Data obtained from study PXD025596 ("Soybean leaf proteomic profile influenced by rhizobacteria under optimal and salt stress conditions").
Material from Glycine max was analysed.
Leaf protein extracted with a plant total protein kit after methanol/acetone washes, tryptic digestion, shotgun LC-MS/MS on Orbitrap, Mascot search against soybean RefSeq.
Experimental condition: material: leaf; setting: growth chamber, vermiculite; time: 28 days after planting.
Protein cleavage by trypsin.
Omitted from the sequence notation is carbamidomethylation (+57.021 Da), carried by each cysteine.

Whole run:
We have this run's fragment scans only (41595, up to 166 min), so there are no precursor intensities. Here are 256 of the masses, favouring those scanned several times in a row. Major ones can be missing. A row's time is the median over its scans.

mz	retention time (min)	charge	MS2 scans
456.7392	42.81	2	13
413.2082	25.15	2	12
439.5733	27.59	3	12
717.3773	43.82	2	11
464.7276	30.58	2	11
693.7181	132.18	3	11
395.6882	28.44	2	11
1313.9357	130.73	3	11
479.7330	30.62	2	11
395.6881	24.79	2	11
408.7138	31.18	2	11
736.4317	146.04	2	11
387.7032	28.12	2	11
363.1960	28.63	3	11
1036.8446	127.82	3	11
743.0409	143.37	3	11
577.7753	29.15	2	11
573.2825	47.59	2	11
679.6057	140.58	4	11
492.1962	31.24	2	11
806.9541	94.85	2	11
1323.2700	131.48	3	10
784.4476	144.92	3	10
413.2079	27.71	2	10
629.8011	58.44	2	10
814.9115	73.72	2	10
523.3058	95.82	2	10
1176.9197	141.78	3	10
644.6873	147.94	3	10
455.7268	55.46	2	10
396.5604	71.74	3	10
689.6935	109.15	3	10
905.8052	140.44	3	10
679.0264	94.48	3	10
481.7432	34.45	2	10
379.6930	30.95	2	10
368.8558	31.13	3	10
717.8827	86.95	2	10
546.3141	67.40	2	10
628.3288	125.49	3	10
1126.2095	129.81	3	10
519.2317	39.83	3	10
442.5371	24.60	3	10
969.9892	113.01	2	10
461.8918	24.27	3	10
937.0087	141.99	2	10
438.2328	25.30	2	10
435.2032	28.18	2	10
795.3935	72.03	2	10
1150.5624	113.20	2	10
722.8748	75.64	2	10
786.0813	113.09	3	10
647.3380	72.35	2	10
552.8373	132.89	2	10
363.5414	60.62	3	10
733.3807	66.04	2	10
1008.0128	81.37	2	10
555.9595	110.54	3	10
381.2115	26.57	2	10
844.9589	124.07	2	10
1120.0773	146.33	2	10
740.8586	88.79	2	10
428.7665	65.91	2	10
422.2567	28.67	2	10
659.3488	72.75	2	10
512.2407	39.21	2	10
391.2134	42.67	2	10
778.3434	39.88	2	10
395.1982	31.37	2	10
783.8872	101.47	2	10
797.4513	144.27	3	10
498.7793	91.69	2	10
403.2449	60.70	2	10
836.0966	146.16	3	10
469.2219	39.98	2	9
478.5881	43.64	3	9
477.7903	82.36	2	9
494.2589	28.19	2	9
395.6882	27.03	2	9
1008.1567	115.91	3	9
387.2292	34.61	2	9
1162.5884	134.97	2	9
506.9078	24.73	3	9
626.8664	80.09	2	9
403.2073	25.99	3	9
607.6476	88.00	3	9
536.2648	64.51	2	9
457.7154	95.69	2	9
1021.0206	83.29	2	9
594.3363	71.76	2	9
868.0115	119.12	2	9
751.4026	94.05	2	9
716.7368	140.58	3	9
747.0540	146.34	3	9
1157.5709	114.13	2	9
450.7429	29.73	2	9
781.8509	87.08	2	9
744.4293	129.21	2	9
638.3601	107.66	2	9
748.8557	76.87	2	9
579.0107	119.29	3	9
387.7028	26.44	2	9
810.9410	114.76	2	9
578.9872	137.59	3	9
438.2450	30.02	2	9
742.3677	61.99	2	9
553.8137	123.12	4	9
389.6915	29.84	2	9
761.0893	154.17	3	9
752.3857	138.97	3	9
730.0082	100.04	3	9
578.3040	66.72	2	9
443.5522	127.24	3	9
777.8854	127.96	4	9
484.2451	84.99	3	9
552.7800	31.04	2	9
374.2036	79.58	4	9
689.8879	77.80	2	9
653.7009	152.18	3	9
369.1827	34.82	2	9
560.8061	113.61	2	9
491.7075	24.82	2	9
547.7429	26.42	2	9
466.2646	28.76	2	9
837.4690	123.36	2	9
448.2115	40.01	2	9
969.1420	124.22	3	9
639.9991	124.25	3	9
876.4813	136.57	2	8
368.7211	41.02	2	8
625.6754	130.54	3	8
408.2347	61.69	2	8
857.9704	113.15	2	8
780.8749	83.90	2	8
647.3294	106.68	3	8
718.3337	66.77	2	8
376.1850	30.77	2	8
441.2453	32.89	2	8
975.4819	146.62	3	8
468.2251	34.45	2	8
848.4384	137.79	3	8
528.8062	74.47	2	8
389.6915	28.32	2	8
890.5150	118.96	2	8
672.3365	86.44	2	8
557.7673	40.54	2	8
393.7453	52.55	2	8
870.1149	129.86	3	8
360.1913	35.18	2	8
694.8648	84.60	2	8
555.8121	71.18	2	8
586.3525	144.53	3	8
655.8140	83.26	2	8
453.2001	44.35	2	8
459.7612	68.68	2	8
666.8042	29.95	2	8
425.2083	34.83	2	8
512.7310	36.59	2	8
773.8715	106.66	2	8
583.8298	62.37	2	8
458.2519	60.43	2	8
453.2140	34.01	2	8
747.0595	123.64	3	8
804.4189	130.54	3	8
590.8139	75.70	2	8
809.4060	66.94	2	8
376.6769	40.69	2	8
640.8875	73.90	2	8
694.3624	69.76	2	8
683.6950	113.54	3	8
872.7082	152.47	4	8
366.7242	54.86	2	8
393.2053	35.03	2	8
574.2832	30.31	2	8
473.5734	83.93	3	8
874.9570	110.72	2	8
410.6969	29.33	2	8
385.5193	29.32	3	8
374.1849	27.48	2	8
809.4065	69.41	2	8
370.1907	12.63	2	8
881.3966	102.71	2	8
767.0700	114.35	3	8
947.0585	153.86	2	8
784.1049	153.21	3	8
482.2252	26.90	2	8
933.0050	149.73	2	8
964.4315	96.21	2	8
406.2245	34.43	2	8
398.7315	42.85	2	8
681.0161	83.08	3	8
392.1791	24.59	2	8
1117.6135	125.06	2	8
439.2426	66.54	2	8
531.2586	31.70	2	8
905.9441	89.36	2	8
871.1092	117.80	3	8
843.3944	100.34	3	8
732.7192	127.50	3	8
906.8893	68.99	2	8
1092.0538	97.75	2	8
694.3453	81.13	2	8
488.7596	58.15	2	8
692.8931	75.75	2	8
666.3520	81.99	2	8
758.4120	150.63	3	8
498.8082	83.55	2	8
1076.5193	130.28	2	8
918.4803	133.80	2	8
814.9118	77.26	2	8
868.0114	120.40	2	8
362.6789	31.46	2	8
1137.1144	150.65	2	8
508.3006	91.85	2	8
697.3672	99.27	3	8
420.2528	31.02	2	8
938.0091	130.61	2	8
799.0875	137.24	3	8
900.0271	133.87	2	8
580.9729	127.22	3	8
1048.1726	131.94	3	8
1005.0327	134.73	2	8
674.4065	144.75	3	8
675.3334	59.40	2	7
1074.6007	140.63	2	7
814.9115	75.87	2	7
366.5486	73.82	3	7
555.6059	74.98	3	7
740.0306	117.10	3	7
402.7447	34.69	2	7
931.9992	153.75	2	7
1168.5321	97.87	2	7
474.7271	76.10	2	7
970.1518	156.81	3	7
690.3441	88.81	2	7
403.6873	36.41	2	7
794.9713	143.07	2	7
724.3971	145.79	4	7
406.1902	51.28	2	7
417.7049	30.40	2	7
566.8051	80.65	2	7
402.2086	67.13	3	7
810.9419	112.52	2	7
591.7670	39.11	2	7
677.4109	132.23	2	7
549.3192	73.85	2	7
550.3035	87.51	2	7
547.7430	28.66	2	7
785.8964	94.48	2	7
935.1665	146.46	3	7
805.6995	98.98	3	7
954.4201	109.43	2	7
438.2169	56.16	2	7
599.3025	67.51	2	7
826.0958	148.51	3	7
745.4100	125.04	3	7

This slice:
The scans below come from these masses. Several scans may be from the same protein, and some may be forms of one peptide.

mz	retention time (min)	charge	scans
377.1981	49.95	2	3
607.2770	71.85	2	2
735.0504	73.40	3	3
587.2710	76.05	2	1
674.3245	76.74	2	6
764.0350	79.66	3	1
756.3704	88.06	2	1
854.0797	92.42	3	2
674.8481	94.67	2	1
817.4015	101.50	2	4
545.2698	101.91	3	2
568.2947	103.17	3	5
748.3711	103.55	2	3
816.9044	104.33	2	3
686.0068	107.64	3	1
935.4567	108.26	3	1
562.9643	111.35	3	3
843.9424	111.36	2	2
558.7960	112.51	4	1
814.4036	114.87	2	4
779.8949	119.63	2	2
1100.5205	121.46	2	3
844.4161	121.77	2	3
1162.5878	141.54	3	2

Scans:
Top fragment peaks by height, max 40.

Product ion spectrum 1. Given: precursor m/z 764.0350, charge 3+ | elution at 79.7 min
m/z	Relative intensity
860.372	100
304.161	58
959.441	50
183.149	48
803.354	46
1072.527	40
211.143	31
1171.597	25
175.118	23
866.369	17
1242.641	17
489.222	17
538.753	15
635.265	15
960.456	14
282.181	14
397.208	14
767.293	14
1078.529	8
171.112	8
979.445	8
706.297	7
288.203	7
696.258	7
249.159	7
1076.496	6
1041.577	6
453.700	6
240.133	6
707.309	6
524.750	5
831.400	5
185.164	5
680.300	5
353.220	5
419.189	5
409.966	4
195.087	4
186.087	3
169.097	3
Assignments: 169.097 internal-AP, 171.112 internal-AV, 175.118 y1, 183.149 internal-PL-CO, 211.143 internal-PL, 240.133 b3, 282.181 internal-APL, 304.161 y2, 353.220 b4, 397.208 internal-PLAD, 419.189 y3, 635.265 y5, 706.297 y6, 803.354 y7, 860.372 y8, 959.441 y9, 1072.527 y10, 1171.597 y11, 1242.641 y12
Peptide call: AAPLADGEADHAVLVGPASEDER
Certainty: very strong
From: Rieske domain-containing protein (LOC100818625, I1K8L2)

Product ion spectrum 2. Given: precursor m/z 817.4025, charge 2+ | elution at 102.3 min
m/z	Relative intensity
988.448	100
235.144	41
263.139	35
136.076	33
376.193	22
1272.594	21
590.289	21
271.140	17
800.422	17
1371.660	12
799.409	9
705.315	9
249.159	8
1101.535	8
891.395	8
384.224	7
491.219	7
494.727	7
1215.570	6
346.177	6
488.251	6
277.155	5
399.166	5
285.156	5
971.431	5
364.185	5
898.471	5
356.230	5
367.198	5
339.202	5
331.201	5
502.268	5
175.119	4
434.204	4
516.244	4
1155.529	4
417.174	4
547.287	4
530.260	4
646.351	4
Assignments: 136.076 immonium Y, 175.119 y1, 235.144 a2, 263.139 b2, 271.140 internal-VGN, 285.156 internal-GNL, 376.193 y3, 384.224 internal-VGNL, 399.166 internal-PWD, 434.204 internal-YVGN, 491.219 y4, 494.727 y8++, 516.244 b5-NH3, 590.289 y5, 646.351 b6, 705.315 y6, 891.395 y7, 988.448 y8, 1101.535 y9, 1215.570 y10, 1272.594 y11, 1371.660 y12
Peptide call: VYVGNLPWDVDNSR
Certainty: very strong
From: a variant or close relative of RRM domain-containing protein (LOC100811487, A0A0R0JQU1)

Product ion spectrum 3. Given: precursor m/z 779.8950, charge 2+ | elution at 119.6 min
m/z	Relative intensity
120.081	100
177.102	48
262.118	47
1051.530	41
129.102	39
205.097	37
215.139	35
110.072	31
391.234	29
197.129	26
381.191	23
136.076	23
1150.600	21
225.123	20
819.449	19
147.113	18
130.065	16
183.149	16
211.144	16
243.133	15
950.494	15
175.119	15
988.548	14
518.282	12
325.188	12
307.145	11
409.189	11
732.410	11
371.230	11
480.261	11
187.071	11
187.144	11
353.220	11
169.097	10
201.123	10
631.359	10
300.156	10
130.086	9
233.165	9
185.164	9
Assignments: 120.081 immonium F, 129.102 y1-H2O, 130.086 y1-NH3, 147.113 y1, 177.102 a2, 187.144 internal-TL-CO, 197.129 internal-TL-H2O, 201.123 internal-VT, 205.097 b2, 215.139 internal-TL, 225.123 internal-LE-H2O, 243.133 internal-LE, 262.118 b3, 371.230 y3-H2O, 381.191 a4, 409.189 b4, 518.282 y4, 631.359 y5, 732.410 y6, 819.449 y7, 950.494 y8, 1051.530 y9, 1150.600 y10
Peptide call: GFGFVTMSTLEELK
Certainty: very strong
From: RRM domain-containing protein (LOC100811487, A0A0R0JQU1)

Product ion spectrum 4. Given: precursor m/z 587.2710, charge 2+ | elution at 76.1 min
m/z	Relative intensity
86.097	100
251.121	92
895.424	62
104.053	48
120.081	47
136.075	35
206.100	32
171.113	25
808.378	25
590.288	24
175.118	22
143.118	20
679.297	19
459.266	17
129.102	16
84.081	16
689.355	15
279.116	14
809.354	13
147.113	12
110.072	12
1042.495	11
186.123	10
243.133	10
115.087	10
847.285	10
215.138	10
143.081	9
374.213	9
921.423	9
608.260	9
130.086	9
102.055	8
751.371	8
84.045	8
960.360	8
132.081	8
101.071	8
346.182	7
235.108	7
Assignments: 84.045 immonium E-H2O, 86.097 immonium L/I, 102.055 immonium E, 104.053 immonium M, 120.081 immonium F, 136.075 immonium Y, 175.118 y1, 215.138 internal-EL-CO, 235.108 internal-FS, 243.133 internal-EL, 251.121 a2, 279.116 b2, 346.182 y3, 459.266 y4, 751.371 y6, 895.424 y8, 1042.495 y9
Peptide call: MFSGYELNGR
Certainty: very strong
From: RRM domain-containing protein (LOC100811487, A0A0R0JQU1)
Further peaks fit a co-eluting peptide: SDGHDDYGLLVSEQAR, charge 3, m/z 587.94; its peaks: 374.213 y3, 590.288 y5, 689.355 y6, 847.285 b8, 960.360 b9

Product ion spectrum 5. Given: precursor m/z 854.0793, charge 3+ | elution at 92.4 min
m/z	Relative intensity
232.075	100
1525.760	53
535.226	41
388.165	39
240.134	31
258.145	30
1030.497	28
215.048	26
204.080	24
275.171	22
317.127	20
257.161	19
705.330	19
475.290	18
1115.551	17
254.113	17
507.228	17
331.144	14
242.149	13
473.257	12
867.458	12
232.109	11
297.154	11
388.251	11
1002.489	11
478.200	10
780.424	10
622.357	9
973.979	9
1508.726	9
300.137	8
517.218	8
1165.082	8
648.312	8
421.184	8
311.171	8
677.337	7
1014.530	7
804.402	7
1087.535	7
Assignments: 204.080 a2, 232.075 b2, 242.149 internal-IQ, 257.161 y2-H2O, 258.145 y2-NH3, 275.171 y2, 317.127 internal-CVG, 331.144 b3, 388.165 b4, 388.251 y3, 421.184 internal-PEGH, 475.290 y4, 622.357 y5, 677.337 y12-H2O++, 780.424 y7, 867.458 y8, 1014.530 y9, 1030.497 y20++, 1115.551 y22++, 1165.082 y23++, 1508.726 y14-NH3, 1525.760 y14
Peptide call: ACVGIGGPEGHPGQQTFSGTFSIQK
Certainty: very strong
From: Kunitz trypsin protease inhibitor (KTI-2, B1ACD5)

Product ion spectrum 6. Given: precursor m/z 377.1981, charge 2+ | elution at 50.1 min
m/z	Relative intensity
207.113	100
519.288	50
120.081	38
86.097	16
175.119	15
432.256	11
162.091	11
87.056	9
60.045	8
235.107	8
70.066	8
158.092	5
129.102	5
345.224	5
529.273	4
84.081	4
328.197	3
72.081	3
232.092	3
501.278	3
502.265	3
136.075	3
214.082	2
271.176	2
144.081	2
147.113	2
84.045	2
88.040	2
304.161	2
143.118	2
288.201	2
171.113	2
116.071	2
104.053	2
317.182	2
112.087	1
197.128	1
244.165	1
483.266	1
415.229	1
Assignments: 60.045 a1, 86.097 immonium L/I, 112.087 immonium R-NH3, 120.081 immonium F, 143.118 internal-GL-CO, 158.092 y1-NH3, 171.113 internal-GL, 175.119 y1, 207.113 a2, 214.082 internal-SSG-H2O, 232.092 internal-SSG, 235.107 b2, 271.176 y2-NH3, 288.201 y2, 328.197 y3-NH3, 345.224 y3, 415.229 y4-NH3, 432.256 y4, 501.278 y5-H2O, 502.265 y5-NH3, 519.288 y5
Peptide call: SFSSGLR
Certainty: very strong
From: RRM domain-containing protein (LOC100811487, A0A0R0JQU1)

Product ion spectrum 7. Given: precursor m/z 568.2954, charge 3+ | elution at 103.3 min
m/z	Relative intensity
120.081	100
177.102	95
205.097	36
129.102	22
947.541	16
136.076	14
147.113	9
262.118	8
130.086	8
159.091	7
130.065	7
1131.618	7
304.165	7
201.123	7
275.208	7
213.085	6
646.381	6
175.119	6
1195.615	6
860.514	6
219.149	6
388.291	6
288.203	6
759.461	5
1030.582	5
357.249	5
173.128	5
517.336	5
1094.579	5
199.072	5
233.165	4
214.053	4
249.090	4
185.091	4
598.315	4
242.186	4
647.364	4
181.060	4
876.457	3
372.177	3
Relative to scan 3, this peptide measures about 144.09 Da heavier. Shared peaks include scan 3's b2, b3 and y1. Shifted by that mass: scan 3's y8 to 1094.579 (y9 here), y9 to 1195.615 (y10 here).
Assignments: 120.081 immonium F, 129.102 y1-H2O, 130.086 y1-NH3, 147.113 y1, 173.128 internal-VT-CO, 177.102 a2, 201.123 internal-VT, 205.097 b2, 242.186 internal-LK, 249.090 internal-TM[Oxidation], 262.118 b3, 275.208 y2, 304.165 internal-GFV, 372.177 internal-LEE, 388.291 y3, 517.336 y4, 598.315 y10++, 646.381 y5, 759.461 y6, 860.514 y7, 947.541 y8, 1030.582 y9-CH4SO, 1094.579 y9, 1131.618 y10-CH4SO, 1195.615 y10
Peptide call: GFGFVTM[Oxidation]STLEELKK
Certainty: very strong
From: RRM domain-containing protein (LOC100811487, A0A0R0JQU1)

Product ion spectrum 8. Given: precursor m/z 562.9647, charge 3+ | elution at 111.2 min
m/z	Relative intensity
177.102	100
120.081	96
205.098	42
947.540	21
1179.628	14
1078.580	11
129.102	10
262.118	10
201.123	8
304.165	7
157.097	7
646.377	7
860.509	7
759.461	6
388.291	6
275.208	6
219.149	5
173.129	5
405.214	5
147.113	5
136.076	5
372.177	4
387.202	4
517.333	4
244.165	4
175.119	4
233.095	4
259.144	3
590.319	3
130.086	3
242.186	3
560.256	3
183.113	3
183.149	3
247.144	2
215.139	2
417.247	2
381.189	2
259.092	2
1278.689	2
Compared with scan 7, this peptide measures about 15.99 Da lighter. The peaks in common include scan 7's y1, y2, y3, y4, y5, y6, y7 and y8. Shifted by that mass, divided by the ion's charge: scan 7's y9 to 1078.580, y10 to 1179.628, y10++ to 590.319.
Assignments: 120.081 immonium F, 129.102 y1-H2O, 130.086 y1-NH3, 147.113 y1, 173.129 internal-VT-CO, 177.102 a2, 183.113 internal-VT-H2O, 201.123 internal-VT, 205.098 b2, 215.139 internal-TL, 219.149 internal-FV-CO, 233.095 internal-TM, 242.186 internal-LK, 247.144 internal-FV, 259.092 internal-EE, 262.118 b3, 275.208 y2, 304.165 internal-GFV, 372.177 internal-LEE, 388.291 y3, 405.214 internal-GFVT, 517.333 y4, 590.319 y10++, 646.377 y5, 759.461 y6, 860.509 y7, 947.540 y8, 1078.580 y9, 1179.628 y10, 1278.689 y11
Peptide call: GFGFVTMSTLEELKK
Certainty: very strong
From: RRM domain-containing protein (LOC100811487, A0A0R0JQU1)

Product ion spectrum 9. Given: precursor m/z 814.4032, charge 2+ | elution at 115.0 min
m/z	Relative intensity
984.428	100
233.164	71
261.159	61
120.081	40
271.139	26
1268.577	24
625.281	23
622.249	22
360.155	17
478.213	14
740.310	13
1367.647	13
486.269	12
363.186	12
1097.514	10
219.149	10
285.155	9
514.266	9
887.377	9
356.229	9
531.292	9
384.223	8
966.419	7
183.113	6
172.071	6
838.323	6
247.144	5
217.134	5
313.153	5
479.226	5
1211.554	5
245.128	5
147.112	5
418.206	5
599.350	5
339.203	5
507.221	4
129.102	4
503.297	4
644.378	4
Assignments: 120.081 immonium F, 129.102 y1-H2O, 147.112 y1, 172.071 internal-GN, 217.134 internal-PF-CO, 219.149 internal-FV-CO, 233.164 a2, 245.128 internal-PF, 247.144 internal-FV, 261.159 b2, 271.139 internal-VGN, 285.155 internal-GNL, 360.155 internal-PFD, 363.186 y3, 384.223 internal-VGNL, 418.206 internal-FVGN, 478.213 y4, 503.297 a5, 507.221 internal-PFDF, 514.266 b5-NH3, 531.292 b5, 622.249 internal-PFDFD, 625.281 y5, 644.378 b6, 740.310 y6, 887.377 y7, 966.419 y8-H2O, 984.428 y8, 1097.514 y9, 1211.554 y10, 1268.577 y11, 1367.647 y12
Peptide call: IFVGNLPFDFDSEK
Certainty: very strong
From: a variant or close relative of RRM domain-containing protein (LOC100811487, A0A0R0JQU1)

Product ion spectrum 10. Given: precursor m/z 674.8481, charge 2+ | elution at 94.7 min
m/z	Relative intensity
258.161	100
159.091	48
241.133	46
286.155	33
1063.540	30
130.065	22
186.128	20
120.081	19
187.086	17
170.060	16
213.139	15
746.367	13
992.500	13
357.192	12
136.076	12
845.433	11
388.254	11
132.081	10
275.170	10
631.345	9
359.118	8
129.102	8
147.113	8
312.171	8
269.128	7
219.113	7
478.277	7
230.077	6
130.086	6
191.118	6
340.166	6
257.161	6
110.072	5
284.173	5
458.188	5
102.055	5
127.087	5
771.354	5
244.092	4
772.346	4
Assignments: 102.055 immonium E, 120.081 immonium F, 129.102 y1-H2O, 130.086 y1-NH3, 147.113 y1, 159.091 immonium W, 191.118 internal-AF-CO, 219.113 internal-AF, 230.077 internal-DN, 244.092 internal-NE, 257.161 y2-H2O, 258.161 a2, 275.170 y2, 286.155 b2, 357.192 b3, 359.118 internal-DNE, 388.254 y3, 458.188 internal-VDNE, 631.345 y5, 746.367 y6, 845.433 y7, 992.500 y8, 1063.540 y9
Peptide call: WVAFVDNEIQK
Certainty: very strong
From: Kunitz trypsin protease inhibitor (KTI-2, B1ACD5)

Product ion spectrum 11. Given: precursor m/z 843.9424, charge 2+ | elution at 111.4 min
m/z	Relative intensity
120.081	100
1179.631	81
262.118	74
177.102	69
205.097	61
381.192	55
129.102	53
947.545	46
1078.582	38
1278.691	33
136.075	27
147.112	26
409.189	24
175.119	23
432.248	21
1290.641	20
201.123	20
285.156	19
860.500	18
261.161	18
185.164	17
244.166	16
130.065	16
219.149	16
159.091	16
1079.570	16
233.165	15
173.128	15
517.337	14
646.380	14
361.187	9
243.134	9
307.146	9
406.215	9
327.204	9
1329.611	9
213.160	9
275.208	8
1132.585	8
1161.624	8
The same neutral mass as scan 8, at another charge and at about the same time. Shared peaks include scan 8's y2, y4, y5, y7, y8, y9, y10 and y11.
Assignments: 120.081 immonium F, 129.102 y1-H2O, 147.112 y1, 173.128 internal-VT-CO, 177.102 a2, 201.123 internal-VT, 205.097 b2, 243.134 internal-LE, 262.118 b3, 275.208 y2, 381.192 a4, 409.189 b4, 517.337 y4, 646.380 y5, 860.500 y7, 947.545 y8, 1078.582 y9, 1161.624 y10-H2O, 1179.631 y10, 1278.691 y11
Peptide call: GFGFVTMSTLEELKK
Certainty: very strong
From: RRM domain-containing protein (LOC100811487, A0A0R0JQU1)

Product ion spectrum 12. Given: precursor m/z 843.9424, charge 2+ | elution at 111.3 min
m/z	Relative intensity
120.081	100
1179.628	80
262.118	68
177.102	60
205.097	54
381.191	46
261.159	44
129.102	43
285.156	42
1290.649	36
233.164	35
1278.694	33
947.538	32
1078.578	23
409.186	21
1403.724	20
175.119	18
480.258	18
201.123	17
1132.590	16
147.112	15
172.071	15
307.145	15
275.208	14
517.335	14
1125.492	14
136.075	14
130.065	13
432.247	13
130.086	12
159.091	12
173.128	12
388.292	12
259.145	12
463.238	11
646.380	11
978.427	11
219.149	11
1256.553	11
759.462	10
The same precursor as scan 11 and at about the same time. Recurring here: scan 11's y1, y2, y4, y5, y8, y9, y10 and y11.
Assignments: 120.081 immonium F, 129.102 y1-H2O, 130.086 y1-NH3, 147.112 y1, 173.128 internal-VT-CO, 177.102 a2, 201.123 internal-VT, 205.097 b2, 262.118 b3, 275.208 y2, 381.191 a4, 388.292 y3, 409.186 b4, 517.335 y4, 646.380 y5, 759.462 y6, 947.538 y8, 1078.578 y9, 1179.628 y10, 1278.694 y11
Peptide call: GFGFVTMSTLEELKK
Certainty: very strong
From: RRM domain-containing protein (LOC100811487, A0A0R0JQU1)

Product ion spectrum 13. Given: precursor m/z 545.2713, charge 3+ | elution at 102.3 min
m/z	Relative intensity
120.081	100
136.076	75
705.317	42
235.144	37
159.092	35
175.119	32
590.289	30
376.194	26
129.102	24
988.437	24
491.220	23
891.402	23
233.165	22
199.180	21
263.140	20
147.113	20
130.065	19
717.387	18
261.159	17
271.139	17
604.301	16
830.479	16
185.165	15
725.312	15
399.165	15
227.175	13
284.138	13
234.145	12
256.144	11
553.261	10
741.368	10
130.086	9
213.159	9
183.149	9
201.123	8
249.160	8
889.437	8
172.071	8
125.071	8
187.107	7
Same neutral mass as scan 2, in a different charge state and at about the same time. The peaks in common include that scan's b2, y1, y3, y4, y5, y6 and y7.
Assignments: 136.076 immonium Y, 159.092 immonium W, 172.071 internal-GN, 175.119 y1, 235.144 a2, 256.144 internal-PW-CO, 263.140 b2, 271.139 internal-VGN, 284.138 internal-PW, 376.194 y3, 399.165 internal-PWD, 491.220 y4, 590.289 y5, 705.317 y6, 891.402 y7
Peptide call: VYVGNLPWDVDNSR
Certainty: very strong
From: a variant or close relative of RRM domain-containing protein (LOC100811487, A0A0R0JQU1)

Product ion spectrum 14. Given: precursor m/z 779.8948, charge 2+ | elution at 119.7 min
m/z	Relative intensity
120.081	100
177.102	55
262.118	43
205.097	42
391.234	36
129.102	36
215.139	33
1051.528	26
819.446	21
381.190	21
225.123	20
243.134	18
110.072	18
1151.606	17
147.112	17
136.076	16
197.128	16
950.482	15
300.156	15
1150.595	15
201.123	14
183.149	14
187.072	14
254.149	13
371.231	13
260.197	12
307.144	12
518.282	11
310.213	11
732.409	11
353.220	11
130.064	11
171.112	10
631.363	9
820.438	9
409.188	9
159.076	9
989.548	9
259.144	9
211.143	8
Same precursor as scan 3 and at about the same time. Shared peaks include that scan's y1, y4, y5, y6, y7, y8, y9 and y10.
Assignments: 120.081 immonium F, 129.102 y1-H2O, 147.112 y1, 177.102 a2, 197.128 internal-TL-H2O, 201.123 internal-VT, 205.097 b2, 215.139 internal-TL, 225.123 internal-LE-H2O, 243.134 internal-LE, 260.197 y2, 262.118 b3, 371.231 y3-H2O, 381.190 a4, 409.188 b4, 518.282 y4, 631.363 y5, 732.409 y6, 819.446 y7, 950.482 y8, 1051.528 y9, 1150.595 y10, 1151.606 y10 13C
Peptide call: GFGFVTMSTLEELK
Certainty: very strong
From: RRM domain-containing protein (LOC100811487, A0A0R0JQU1)

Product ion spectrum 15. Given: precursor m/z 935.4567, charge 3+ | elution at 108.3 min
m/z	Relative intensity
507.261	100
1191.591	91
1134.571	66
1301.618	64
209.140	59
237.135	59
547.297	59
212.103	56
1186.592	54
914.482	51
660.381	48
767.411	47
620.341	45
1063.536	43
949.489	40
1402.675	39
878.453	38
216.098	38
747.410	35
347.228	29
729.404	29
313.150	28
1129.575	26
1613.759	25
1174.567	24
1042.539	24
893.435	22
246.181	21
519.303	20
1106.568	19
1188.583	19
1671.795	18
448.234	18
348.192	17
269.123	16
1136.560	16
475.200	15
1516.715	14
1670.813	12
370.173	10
Assignments: 209.140 a2, 212.103 internal-PN, 216.098 internal-NT, 237.135 b2, 246.181 y2, 269.123 internal-GPN, 313.150 internal-PNT, 347.228 y3, 370.173 internal-GPNT, 448.234 b5, 507.261 y4, 519.303 a6, 547.297 b6, 620.341 y5, 660.381 b7, 729.404 b8-H2O, 747.410 b8, 767.411 y6, 878.453 b9, 914.482 y7, 949.489 b10, 1042.539 y8, 1063.536 b11, 1129.575 y9, 1134.571 b12, 1174.567 b13-NH3, 1186.592 y10, 1191.591 b13, 1402.675 b15
Peptide call: HVGPGVLSMANAGPNTNGSQFFICTVK at M+1
Certainty: strong

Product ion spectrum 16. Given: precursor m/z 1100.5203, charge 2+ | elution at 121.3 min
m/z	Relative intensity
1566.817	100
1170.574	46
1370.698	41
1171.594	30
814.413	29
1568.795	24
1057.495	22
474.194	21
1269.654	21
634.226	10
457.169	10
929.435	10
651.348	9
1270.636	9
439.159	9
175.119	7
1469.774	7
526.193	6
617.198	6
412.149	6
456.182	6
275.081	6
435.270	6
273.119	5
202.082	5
Assignments: 175.119 y1, 202.082 internal-NS, 273.119 b3, 275.081 internal-NC, 435.270 y3, 456.182 b5-H2O, 457.169 b5-NH3, 474.194 b5, 617.198 b6-NH3, 634.226 b6, 651.348 y5, 814.413 y6, 929.435 y7, 1057.495 y8, 1170.574 y9, 1269.654 y10, 1370.698 y11, 1469.774 y12, 1566.817 y13
Peptide call: TGNSNCPVTVLQDYSEIFR
Certainty: very strong
From: Kunitz trypsin protease inhibitor (KTI-2, B1ACD5)

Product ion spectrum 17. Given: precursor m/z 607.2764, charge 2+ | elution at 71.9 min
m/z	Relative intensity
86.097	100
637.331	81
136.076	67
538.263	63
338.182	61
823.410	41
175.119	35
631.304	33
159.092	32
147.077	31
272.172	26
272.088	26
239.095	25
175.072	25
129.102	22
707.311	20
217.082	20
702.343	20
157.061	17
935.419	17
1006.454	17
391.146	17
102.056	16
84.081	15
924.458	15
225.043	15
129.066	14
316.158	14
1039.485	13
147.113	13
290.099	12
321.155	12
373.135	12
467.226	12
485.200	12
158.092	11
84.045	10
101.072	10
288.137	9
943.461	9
Assignments: 84.045 immonium E-H2O, 102.056 immonium E, 136.076 immonium Y, 147.077 a2, 157.061 b2-H2O, 158.092 y1-NH3, 159.092 immonium W, 175.072 b2, 175.119 y1, 217.082 internal-DT, 272.088 b3-H2O, 288.137 internal-TW, 290.099 b3, 321.155 y2-NH3, 338.182 y2, 373.135 b4-H2O, 391.146 b4, 467.226 y3, 538.263 y4, 637.331 y5, 823.410 y6, 924.458 y7, 1039.485 y8
Peptide call: SSDTWVAEYR
Certainty: very strong
From: Rieske domain-containing protein (LOC100818625, I1K8L2)

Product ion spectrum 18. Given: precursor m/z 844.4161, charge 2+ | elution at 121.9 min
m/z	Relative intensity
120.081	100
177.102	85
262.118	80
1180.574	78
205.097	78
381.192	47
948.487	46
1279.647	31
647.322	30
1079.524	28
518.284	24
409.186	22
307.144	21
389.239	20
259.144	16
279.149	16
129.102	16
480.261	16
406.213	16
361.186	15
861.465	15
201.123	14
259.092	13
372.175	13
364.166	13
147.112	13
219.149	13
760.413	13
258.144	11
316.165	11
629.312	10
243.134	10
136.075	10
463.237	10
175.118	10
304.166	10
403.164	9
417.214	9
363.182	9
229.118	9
Assignments: 120.081 immonium F, 129.102 y1-H2O, 147.112 y1, 177.102 a2, 201.123 internal-VT, 205.097 b2, 243.134 internal-IE, 258.144 y2-H2O, 259.092 internal-EE, 262.118 b3, 304.166 internal-GFV, 372.175 internal-IEE, 381.192 a4, 389.239 y3, 409.186 b4, 518.284 y4, 629.312 y5-H2O, 647.322 y5, 760.413 y6, 861.465 y7, 948.487 y8, 1079.524 y9, 1180.574 y10, 1279.647 y11
Peptide call: GFGFVTMSTIEELEK
Certainty: very strong
From: a variant or close relative of RRM domain-containing protein (LOC100811487, A0A0R0JQU1)

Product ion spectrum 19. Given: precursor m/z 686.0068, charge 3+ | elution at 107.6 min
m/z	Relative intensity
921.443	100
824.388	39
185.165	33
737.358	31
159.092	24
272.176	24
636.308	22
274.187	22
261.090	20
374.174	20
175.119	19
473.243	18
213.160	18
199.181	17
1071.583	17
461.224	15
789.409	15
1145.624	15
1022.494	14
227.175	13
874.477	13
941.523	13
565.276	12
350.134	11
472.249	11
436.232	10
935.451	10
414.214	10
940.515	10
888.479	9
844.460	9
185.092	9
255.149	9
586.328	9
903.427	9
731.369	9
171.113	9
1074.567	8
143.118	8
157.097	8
Assignments: 157.097 internal-PS-CO, 175.119 y1, 185.092 internal-PS, 185.165 a2, 213.160 b2, 261.090 internal-ME, 350.134 internal-YAD, 374.174 internal-MEL, 436.232 y3, 461.224 y8++, 473.243 b4, 565.276 y4, 586.328 b5, 636.308 y5, 731.369 b6-H2O, 737.358 y6, 824.388 y7, 903.427 y8-H2O, 921.443 y8, 935.451 b8, 1022.494 y9
Peptide call: IVMELYADVTPSTAENFR
Certainty: very strong
From: Peptidyl-prolyl cis-trans isomerase 2 (CYP2, A0A0R0H9T5)

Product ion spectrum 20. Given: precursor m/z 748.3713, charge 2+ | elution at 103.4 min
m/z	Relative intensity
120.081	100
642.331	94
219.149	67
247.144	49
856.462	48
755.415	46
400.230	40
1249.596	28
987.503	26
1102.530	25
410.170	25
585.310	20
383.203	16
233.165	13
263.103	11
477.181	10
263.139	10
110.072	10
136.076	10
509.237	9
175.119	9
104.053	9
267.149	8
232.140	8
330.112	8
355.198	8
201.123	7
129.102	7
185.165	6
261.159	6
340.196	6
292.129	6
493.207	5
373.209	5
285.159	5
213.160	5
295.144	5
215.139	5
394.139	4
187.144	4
Assignments: 104.053 immonium M, 120.081 immonium F, 175.119 y1, 187.144 internal-TI-CO, 215.139 internal-TI, 219.149 a2, 232.140 y2, 247.144 b2, 263.103 internal-FD, 267.149 internal-FF-CO, 295.144 internal-FF, 383.203 y4-NH3, 400.230 y4, 410.170 internal-FFD, 509.237 b4, 585.310 y6, 642.331 y7, 755.415 y8, 856.462 y9, 987.503 y10, 1102.530 y11, 1249.596 y12
Peptide call: VFFDMTIGGQPAGR
Certainty: very strong
From: Peptidyl-prolyl cis-trans isomerase 2 (CYP2, A0A0R0H9T5)

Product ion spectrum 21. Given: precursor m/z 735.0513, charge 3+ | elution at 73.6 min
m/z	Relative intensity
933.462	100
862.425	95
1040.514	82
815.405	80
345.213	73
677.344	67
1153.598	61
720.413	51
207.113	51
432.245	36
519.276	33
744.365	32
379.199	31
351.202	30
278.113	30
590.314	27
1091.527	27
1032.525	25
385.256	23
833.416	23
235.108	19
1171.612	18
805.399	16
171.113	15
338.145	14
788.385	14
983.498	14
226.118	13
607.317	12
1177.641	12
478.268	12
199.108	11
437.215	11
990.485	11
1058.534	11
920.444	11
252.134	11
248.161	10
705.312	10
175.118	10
Assignments: 171.113 internal-AV, 199.108 a2, 226.118 internal-PAG, 248.161 y2, 338.145 internal-EHA, 345.213 y3, 379.199 b4-H2O, 432.245 y4, 437.215 internal-VEHA, 478.268 b5-H2O, 519.276 y5, 590.314 y6, 677.344 y7, 744.365 b7-H2O, 788.385 y8-NH3, 805.399 y8, 815.405 b8-H2O, 833.416 b8, 862.425 y9, 933.462 y10, 983.498 b10-H2O, 1032.525 y11, 1040.514 b11-H2O, 1058.534 b11, 1153.598 b12-H2O, 1171.612 b12
Peptide call: EPAVVEHAPAGLVAGQSASSPTK
Certainty: very strong
From: Rieske domain-containing protein (LOC100818625, I1K8L2)

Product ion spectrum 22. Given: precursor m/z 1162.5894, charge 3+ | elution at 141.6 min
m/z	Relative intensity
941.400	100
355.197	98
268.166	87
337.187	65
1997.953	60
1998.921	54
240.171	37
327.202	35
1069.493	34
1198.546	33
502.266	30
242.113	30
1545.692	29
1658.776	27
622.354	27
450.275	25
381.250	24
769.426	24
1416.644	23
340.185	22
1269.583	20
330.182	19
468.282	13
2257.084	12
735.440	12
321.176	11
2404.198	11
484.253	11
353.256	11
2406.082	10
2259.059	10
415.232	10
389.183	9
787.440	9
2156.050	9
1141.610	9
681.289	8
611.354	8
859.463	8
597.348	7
Assignments: 242.113 internal-SPG, 268.166 internal-IPG, 321.176 y3, 330.182 b3-H2O, 337.187 internal-EKP-H2O, 340.185 internal-PLE, 355.197 internal-EKP, 381.250 internal-IPGI, 484.253 b5-H2O, 502.266 b5, 597.348 b6-H2O, 681.289 y6, 941.400 y8, 1069.493 y9, 1198.546 y10, 1269.583 y11, 1416.644 y12, 1545.692 y13, 1658.776 y14, 1997.953 y17, 2156.050 y19, 2257.084 y20
Peptide call: FSIPGISPGIIFTGTPLEIEFAEKPYCAESSK
Certainty: strong
From: Kunitz trypsin protease inhibitor (KTI-2, B1ACD5)

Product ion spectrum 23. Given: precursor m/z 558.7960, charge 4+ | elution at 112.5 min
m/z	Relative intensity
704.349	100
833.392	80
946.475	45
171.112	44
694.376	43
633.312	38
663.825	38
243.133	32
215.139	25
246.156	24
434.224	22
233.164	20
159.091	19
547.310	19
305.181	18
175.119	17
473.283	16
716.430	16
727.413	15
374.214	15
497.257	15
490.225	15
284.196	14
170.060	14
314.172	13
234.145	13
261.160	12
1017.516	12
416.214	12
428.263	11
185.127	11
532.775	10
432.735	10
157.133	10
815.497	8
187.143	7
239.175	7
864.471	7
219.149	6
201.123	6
Assignments: 234.145 y2, 305.181 y3, 314.172 internal-IEA, 416.214 y4-H2O, 432.735 b7++, 434.224 y4, 497.257 b8++, 532.775 b9++, 547.310 y5, 663.825 b11++, 694.376 y6, 727.413 b6, 864.471 b7
Peptide call: RLNLTEHEAFDIVFIEASK
Certainty: very strong
From: Kunitz trypsin protease inhibitor (KTI-2, B1ACD5)
Further peaks fit a co-eluting peptide: VALEACVQAR, charge 2, m/z 558.80; its peaks: 171.112 b2, 175.119 y1, 246.156 y2, 284.196 b3, 374.214 y3, 473.283 y4, 633.312 y5, 704.349 y6, 833.392 y7, 946.475 y8, 1017.516 y9

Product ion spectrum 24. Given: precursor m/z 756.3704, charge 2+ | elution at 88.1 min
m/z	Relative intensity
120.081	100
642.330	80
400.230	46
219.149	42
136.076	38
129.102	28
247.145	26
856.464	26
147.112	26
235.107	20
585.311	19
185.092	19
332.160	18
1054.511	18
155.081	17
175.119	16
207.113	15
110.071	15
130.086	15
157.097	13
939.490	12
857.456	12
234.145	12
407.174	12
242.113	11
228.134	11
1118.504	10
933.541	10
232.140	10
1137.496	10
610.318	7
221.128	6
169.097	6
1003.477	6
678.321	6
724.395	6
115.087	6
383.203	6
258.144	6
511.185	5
Against scan 20, the neutral mass is about 16.00 Da heavier. The peaks in common include scan 20's b2, y1, y2, y4, y6, y7 and y9.
Assignments: 120.081 immonium F, 169.097 internal-PA, 175.119 y1, 219.149 a2, 228.134 internal-IGG, 232.140 y2, 247.145 b2, 383.203 y4-NH3, 400.230 y4, 511.185 internal-FDM[Oxidation]T, 585.311 y6, 642.330 y7, 856.464 y9
Peptide call: VFFDM[Oxidation]TIGGQPAGR
Certainty: very strong
From: Peptidyl-prolyl cis-trans isomerase 2 (CYP2, A0A0R0H9T5)

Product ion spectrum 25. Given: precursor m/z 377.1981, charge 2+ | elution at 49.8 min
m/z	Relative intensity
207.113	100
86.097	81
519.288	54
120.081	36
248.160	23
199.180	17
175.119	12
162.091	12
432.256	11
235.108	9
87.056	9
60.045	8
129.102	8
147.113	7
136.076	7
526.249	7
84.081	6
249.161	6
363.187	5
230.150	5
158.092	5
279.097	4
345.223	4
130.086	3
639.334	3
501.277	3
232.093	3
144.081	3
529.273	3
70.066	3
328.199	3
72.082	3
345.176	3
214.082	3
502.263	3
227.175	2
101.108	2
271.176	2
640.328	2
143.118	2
The same precursor as scan 6 and at about the same time. Shared peaks include that scan's b2, y1, y3, y4 and y5.
Assignments: 60.045 a1, 86.097 immonium L/I, 120.081 immonium F, 158.092 y1-NH3, 175.119 y1, 207.113 a2, 214.082 internal-SSG-H2O, 232.093 internal-SSG, 235.108 b2, 271.176 y2-NH3, 328.199 y3-NH3, 345.176 internal-SSGL, 345.223 y3, 432.256 y4, 501.277 y5-H2O, 502.263 y5-NH3, 519.288 y5
Peptide call: SFSSGLR
Certainty: strong
From: RRM domain-containing protein (LOC100811487, A0A0R0JQU1)

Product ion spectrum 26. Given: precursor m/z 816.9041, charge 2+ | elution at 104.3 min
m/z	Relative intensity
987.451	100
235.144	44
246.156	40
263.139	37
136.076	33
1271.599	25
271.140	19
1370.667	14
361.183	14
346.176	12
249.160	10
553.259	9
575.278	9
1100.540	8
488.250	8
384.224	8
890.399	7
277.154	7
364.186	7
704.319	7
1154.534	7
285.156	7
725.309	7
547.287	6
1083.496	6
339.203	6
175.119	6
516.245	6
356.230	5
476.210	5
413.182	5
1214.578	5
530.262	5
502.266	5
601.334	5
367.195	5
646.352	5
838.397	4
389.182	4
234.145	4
Assignments: 136.076 immonium Y, 175.119 y1, 235.144 a2, 246.156 y2, 263.139 b2, 271.140 internal-VGN, 285.156 internal-GNL, 361.183 y3, 384.224 internal-VGNL, 413.182 internal-PWE, 476.210 y4, 516.245 b5-NH3, 575.278 y5, 646.352 b6, 704.319 y6, 890.399 y7, 987.451 y8, 1100.540 y9, 1214.578 y10, 1271.599 y11, 1370.667 y12
Peptide call: VYVGNLPWEVDDAR
Certainty: very strong
From: RRM domain-containing protein (LOC100811487, A0A0R0JQU1)

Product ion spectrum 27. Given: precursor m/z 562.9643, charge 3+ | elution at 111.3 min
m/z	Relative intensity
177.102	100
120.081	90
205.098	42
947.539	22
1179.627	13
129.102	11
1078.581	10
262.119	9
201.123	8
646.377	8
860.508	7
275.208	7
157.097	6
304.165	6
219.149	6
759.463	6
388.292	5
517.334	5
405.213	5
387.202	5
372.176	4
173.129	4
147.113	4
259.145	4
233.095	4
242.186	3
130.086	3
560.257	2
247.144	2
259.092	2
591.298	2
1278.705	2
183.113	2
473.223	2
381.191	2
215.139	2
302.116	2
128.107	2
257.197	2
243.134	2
The same neutral mass as scan 11, at another charge and at about the same time. Recurring here: scan 11's y2, y4, y5, y7, y8, y9, y10 and y11.
Assignments: 120.081 immonium F, 129.102 y1-H2O, 130.086 y1-NH3, 147.113 y1, 173.129 internal-VT-CO, 177.102 a2, 183.113 internal-VT-H2O, 201.123 internal-VT, 205.098 b2, 215.139 internal-TL, 219.149 internal-FV-CO, 233.095 internal-TM, 242.186 internal-LK, 243.134 internal-LE, 247.144 internal-FV, 257.197 y2-H2O, 259.092 internal-EE, 262.119 b3, 275.208 y2, 304.165 internal-GFV, 372.176 internal-LEE, 388.292 y3, 405.213 internal-GFVT, 473.223 internal-TLEE, 517.334 y4, 591.298 b6-H2O, 646.377 y5, 759.463 y6, 860.508 y7, 947.539 y8, 1078.581 y9, 1179.627 y10, 1278.705 y11
Peptide call: GFGFVTMSTLEELKK
Certainty: very strong
From: RRM domain-containing protein (LOC100811487, A0A0R0JQU1)

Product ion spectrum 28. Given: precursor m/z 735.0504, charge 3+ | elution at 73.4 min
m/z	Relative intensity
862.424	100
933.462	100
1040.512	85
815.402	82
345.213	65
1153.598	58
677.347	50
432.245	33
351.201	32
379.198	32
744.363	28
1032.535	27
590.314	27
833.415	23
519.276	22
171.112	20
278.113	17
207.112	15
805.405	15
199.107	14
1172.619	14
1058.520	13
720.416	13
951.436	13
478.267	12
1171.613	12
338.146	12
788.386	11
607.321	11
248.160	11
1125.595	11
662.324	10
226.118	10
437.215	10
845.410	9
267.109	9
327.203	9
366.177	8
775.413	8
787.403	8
The same precursor as scan 21 and at about the same time. Recurring here: that scan's y4, y5, y6, y7, y8, y9, y10 and y11.
Assignments: 171.112 internal-AV, 199.107 a2, 226.118 internal-PAG, 248.160 y2, 267.109 internal-EH, 327.203 y3-H2O, 338.146 internal-EHA, 345.213 y3, 366.177 internal-VEH, 379.198 b4-H2O, 432.245 y4, 437.215 internal-VEHA, 478.267 b5-H2O, 519.276 y5, 590.314 y6, 677.347 y7, 744.363 b7-H2O, 805.405 y8, 815.402 b8-H2O, 833.415 b8, 862.424 y9, 933.462 y10, 1032.535 y11, 1040.512 b11-H2O, 1058.520 b11, 1153.598 b12-H2O, 1171.613 b12, 1172.619 b12 13C
Peptide call: EPAVVEHAPAGLVAGQSASSPTK
Certainty: very strong
From: Rieske domain-containing protein (LOC100818625, I1K8L2)

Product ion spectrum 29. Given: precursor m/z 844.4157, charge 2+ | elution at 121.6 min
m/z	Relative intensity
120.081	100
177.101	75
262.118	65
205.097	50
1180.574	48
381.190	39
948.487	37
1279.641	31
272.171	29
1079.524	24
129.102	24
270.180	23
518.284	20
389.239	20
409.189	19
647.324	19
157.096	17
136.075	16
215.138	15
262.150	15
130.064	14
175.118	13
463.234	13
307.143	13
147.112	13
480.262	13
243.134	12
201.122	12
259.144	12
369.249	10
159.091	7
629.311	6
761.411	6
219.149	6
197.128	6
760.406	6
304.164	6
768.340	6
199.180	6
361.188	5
The same precursor as scan 18 and at about the same time. Shared peaks include that scan's y3, y4, y5, y6, y8, y9, y10 and y11.
Assignments: 120.081 immonium F, 129.102 y1-H2O, 147.112 y1, 177.101 a2, 197.128 internal-TI-H2O, 201.122 internal-VT, 205.097 b2, 215.138 internal-TI, 243.134 internal-IE, 262.118 b3, 304.164 internal-GFV, 381.190 a4, 389.239 y3, 409.189 b4, 518.284 y4, 629.311 y5-H2O, 647.324 y5, 760.406 y6, 948.487 y8, 1079.524 y9, 1180.574 y10, 1279.641 y11
Peptide call: GFGFVTMSTIEELEK
Certainty: very strong
From: a variant or close relative of RRM domain-containing protein (LOC100811487, A0A0R0JQU1)

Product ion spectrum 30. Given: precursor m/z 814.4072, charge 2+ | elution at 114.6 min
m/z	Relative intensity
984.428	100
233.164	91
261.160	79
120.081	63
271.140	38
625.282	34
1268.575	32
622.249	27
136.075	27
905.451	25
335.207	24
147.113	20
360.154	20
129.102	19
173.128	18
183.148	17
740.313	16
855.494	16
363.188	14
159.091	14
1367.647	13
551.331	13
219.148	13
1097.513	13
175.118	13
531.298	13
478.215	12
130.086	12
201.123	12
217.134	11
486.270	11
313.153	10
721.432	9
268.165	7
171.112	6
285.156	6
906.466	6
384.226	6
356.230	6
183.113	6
Same precursor as scan 9 and at about the same time. Shared peaks include scan 9's y3, y4, y5, y6, y8, y9, y11 and y12.
Assignments: 120.081 immonium F, 129.102 y1-H2O, 130.086 y1-NH3, 147.113 y1, 233.164 a2, 261.160 b2, 271.140 internal-VGN, 285.156 internal-GNL, 360.154 internal-PFD, 363.188 y3, 384.226 internal-VGNL, 478.215 y4, 531.298 b5, 622.249 internal-PFDFD, 625.282 y5, 740.313 y6, 984.428 y8, 1097.513 y9, 1268.575 y11, 1367.647 y12
Peptide call: IFVGNLPFDFDSEK
Certainty: very strong
From: a variant or close relative of RRM domain-containing protein (LOC100811487, A0A0R0JQU1)

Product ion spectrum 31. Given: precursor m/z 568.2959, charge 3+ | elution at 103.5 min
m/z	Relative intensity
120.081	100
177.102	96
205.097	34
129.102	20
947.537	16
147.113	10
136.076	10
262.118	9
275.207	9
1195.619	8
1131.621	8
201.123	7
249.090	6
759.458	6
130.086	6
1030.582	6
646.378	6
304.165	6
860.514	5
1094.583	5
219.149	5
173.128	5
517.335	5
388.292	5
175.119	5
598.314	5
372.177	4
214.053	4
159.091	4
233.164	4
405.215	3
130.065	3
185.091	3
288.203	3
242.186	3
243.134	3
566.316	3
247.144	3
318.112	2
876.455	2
The same precursor as scan 7 and at about the same time. The peaks in common include that scan's y4, y5, y6, y7, y8, y9, y10 and y10++.
Assignments: 120.081 immonium F, 129.102 y1-H2O, 130.086 y1-NH3, 147.113 y1, 173.128 internal-VT-CO, 177.102 a2, 201.123 internal-VT, 205.097 b2, 219.149 internal-FV-CO, 242.186 internal-LK, 243.134 internal-LE, 247.144 internal-FV, 249.090 internal-TM[Oxidation], 262.118 b3, 275.207 y2, 304.165 internal-GFV, 372.177 internal-LEE, 388.292 y3, 405.215 internal-GFVT, 517.335 y4, 566.316 y10-CH4SO++, 598.314 y10++, 646.378 y5, 759.458 y6, 860.514 y7, 947.537 y8, 1030.582 y9-CH4SO, 1094.583 y9, 1131.621 y10-CH4SO, 1195.619 y10
Peptide call: GFGFVTM[Oxidation]STLEELKK
Certainty: very strong
From: RRM domain-containing protein (LOC100811487, A0A0R0JQU1)

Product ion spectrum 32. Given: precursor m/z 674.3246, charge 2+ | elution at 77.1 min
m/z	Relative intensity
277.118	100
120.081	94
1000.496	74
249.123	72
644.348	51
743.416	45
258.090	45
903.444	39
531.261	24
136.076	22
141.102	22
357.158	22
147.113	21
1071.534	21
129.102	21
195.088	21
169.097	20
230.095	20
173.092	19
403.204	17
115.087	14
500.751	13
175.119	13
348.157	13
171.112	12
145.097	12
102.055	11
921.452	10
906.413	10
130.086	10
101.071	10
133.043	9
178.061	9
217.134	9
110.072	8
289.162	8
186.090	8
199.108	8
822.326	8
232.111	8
Assignments: 101.071 immonium Q, 102.055 immonium E, 120.081 immonium F, 133.043 immonium C(cam), 141.102 internal-AP-CO, 169.097 internal-AP, 175.119 y1, 230.095 internal-PC-CO, 249.123 a2, 258.090 internal-PC, 277.118 b2, 289.162 y2, 348.157 b3, 357.158 internal-PCV, 403.204 y3, 500.751 y8++, 531.261 y4, 644.348 y5, 743.416 y6, 903.444 y7, 1000.496 y8, 1071.534 y9
Peptide call: FEAPCVLQNNR
Certainty: very strong
From: Rieske domain-containing protein (LOC100818625, I1K8L2)

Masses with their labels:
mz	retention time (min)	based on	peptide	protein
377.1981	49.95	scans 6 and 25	SFSSGLR	RRM domain-containing protein (A0A0R0JQU1)
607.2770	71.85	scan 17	SSDTWVAEYR	Rieske domain-containing protein (I1K8L2)
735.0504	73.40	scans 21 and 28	EPAVVEHAPAGLVAGQSASSPTK	Rieske domain-containing protein (I1K8L2)
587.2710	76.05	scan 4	MFSGYELNGR	RRM domain-containing protein (A0A0R0JQU1)
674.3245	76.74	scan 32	FEAPCVLQNNR	Rieske domain-containing protein (I1K8L2)
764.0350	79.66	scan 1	AAPLADGEADHAVLVGPASEDER	Rieske domain-containing protein (I1K8L2)
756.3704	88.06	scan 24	VFFDM[Oxidation]TIGGQPAGR	CYP2
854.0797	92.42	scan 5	ACVGIGGPEGHPGQQTFSGTFSIQK	KTI-2
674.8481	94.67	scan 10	WVAFVDNEIQK	KTI-2
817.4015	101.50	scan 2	VYVGNLPWDVDNSR	a variant or close relative of RRM domain-containing protein (A0A0R0JQU1)
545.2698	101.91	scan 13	VYVGNLPWDVDNSR	a variant or close relative of RRM domain-containing protein (A0A0R0JQU1)
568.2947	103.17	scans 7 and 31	GFGFVTM[Oxidation]STLEELKK	RRM domain-containing protein (A0A0R0JQU1)
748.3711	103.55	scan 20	VFFDMTIGGQPAGR	CYP2
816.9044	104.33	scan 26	VYVGNLPWEVDDAR	RRM domain-containing protein (A0A0R0JQU1)
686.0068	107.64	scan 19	IVMELYADVTPSTAENFR	CYP2
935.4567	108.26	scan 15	HVGPGVLSMANAGPNTNGSQFFICTVK at M+1	-
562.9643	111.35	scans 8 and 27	GFGFVTMSTLEELKK	RRM domain-containing protein (A0A0R0JQU1)
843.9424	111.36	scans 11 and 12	GFGFVTMSTLEELKK	RRM domain-containing protein (A0A0R0JQU1)
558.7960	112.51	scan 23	RLNLTEHEAFDIVFIEASK	KTI-2
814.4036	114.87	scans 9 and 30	IFVGNLPFDFDSEK	a variant or close relative of RRM domain-containing protein (A0A0R0JQU1)
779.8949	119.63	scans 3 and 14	GFGFVTMSTLEELK	RRM domain-containing protein (A0A0R0JQU1)
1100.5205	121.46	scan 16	TGNSNCPVTVLQDYSEIFR	KTI-2
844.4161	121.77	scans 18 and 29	GFGFVTMSTIEELEK	a variant or close relative of RRM domain-containing protein (A0A0R0JQU1)
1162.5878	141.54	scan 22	FSIPGISPGIIFTGTPLEIEFAEKPYCAESSK	KTI-2

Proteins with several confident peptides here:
- Scans 1, 17, 21, 28 and 32: 4 peptides of Rieske domain-containing protein (LOC100818625, I1K8L2). These scans cover residues 58-80, 294-304, 391-400 and 424-446 of its 540 residues.
- Scans 2, 3, 4, 6, 7, 8, 9, 11, 12, 13, 14, 18, 25, 26, 27, 29, 30 and 31: 8 peptides of RRM domain-containing protein (LOC100811487, A0A0R0JQU1) or of its close relatives.
- Scans 5, 10, 16, 22 and 23: 5 peptides of Kunitz trypsin protease inhibitor (KTI-2, B1ACD5). These scans cover residues 60-78, 84-151 and 184-202 of its 211 residues.
- Scans 19, 20 and 24: 2 peptides of Peptidyl-prolyl cis-trans isomerase 2 (CYP2, A0A0R0H9T5). These scans cover residues 6-37 of its 172 residues.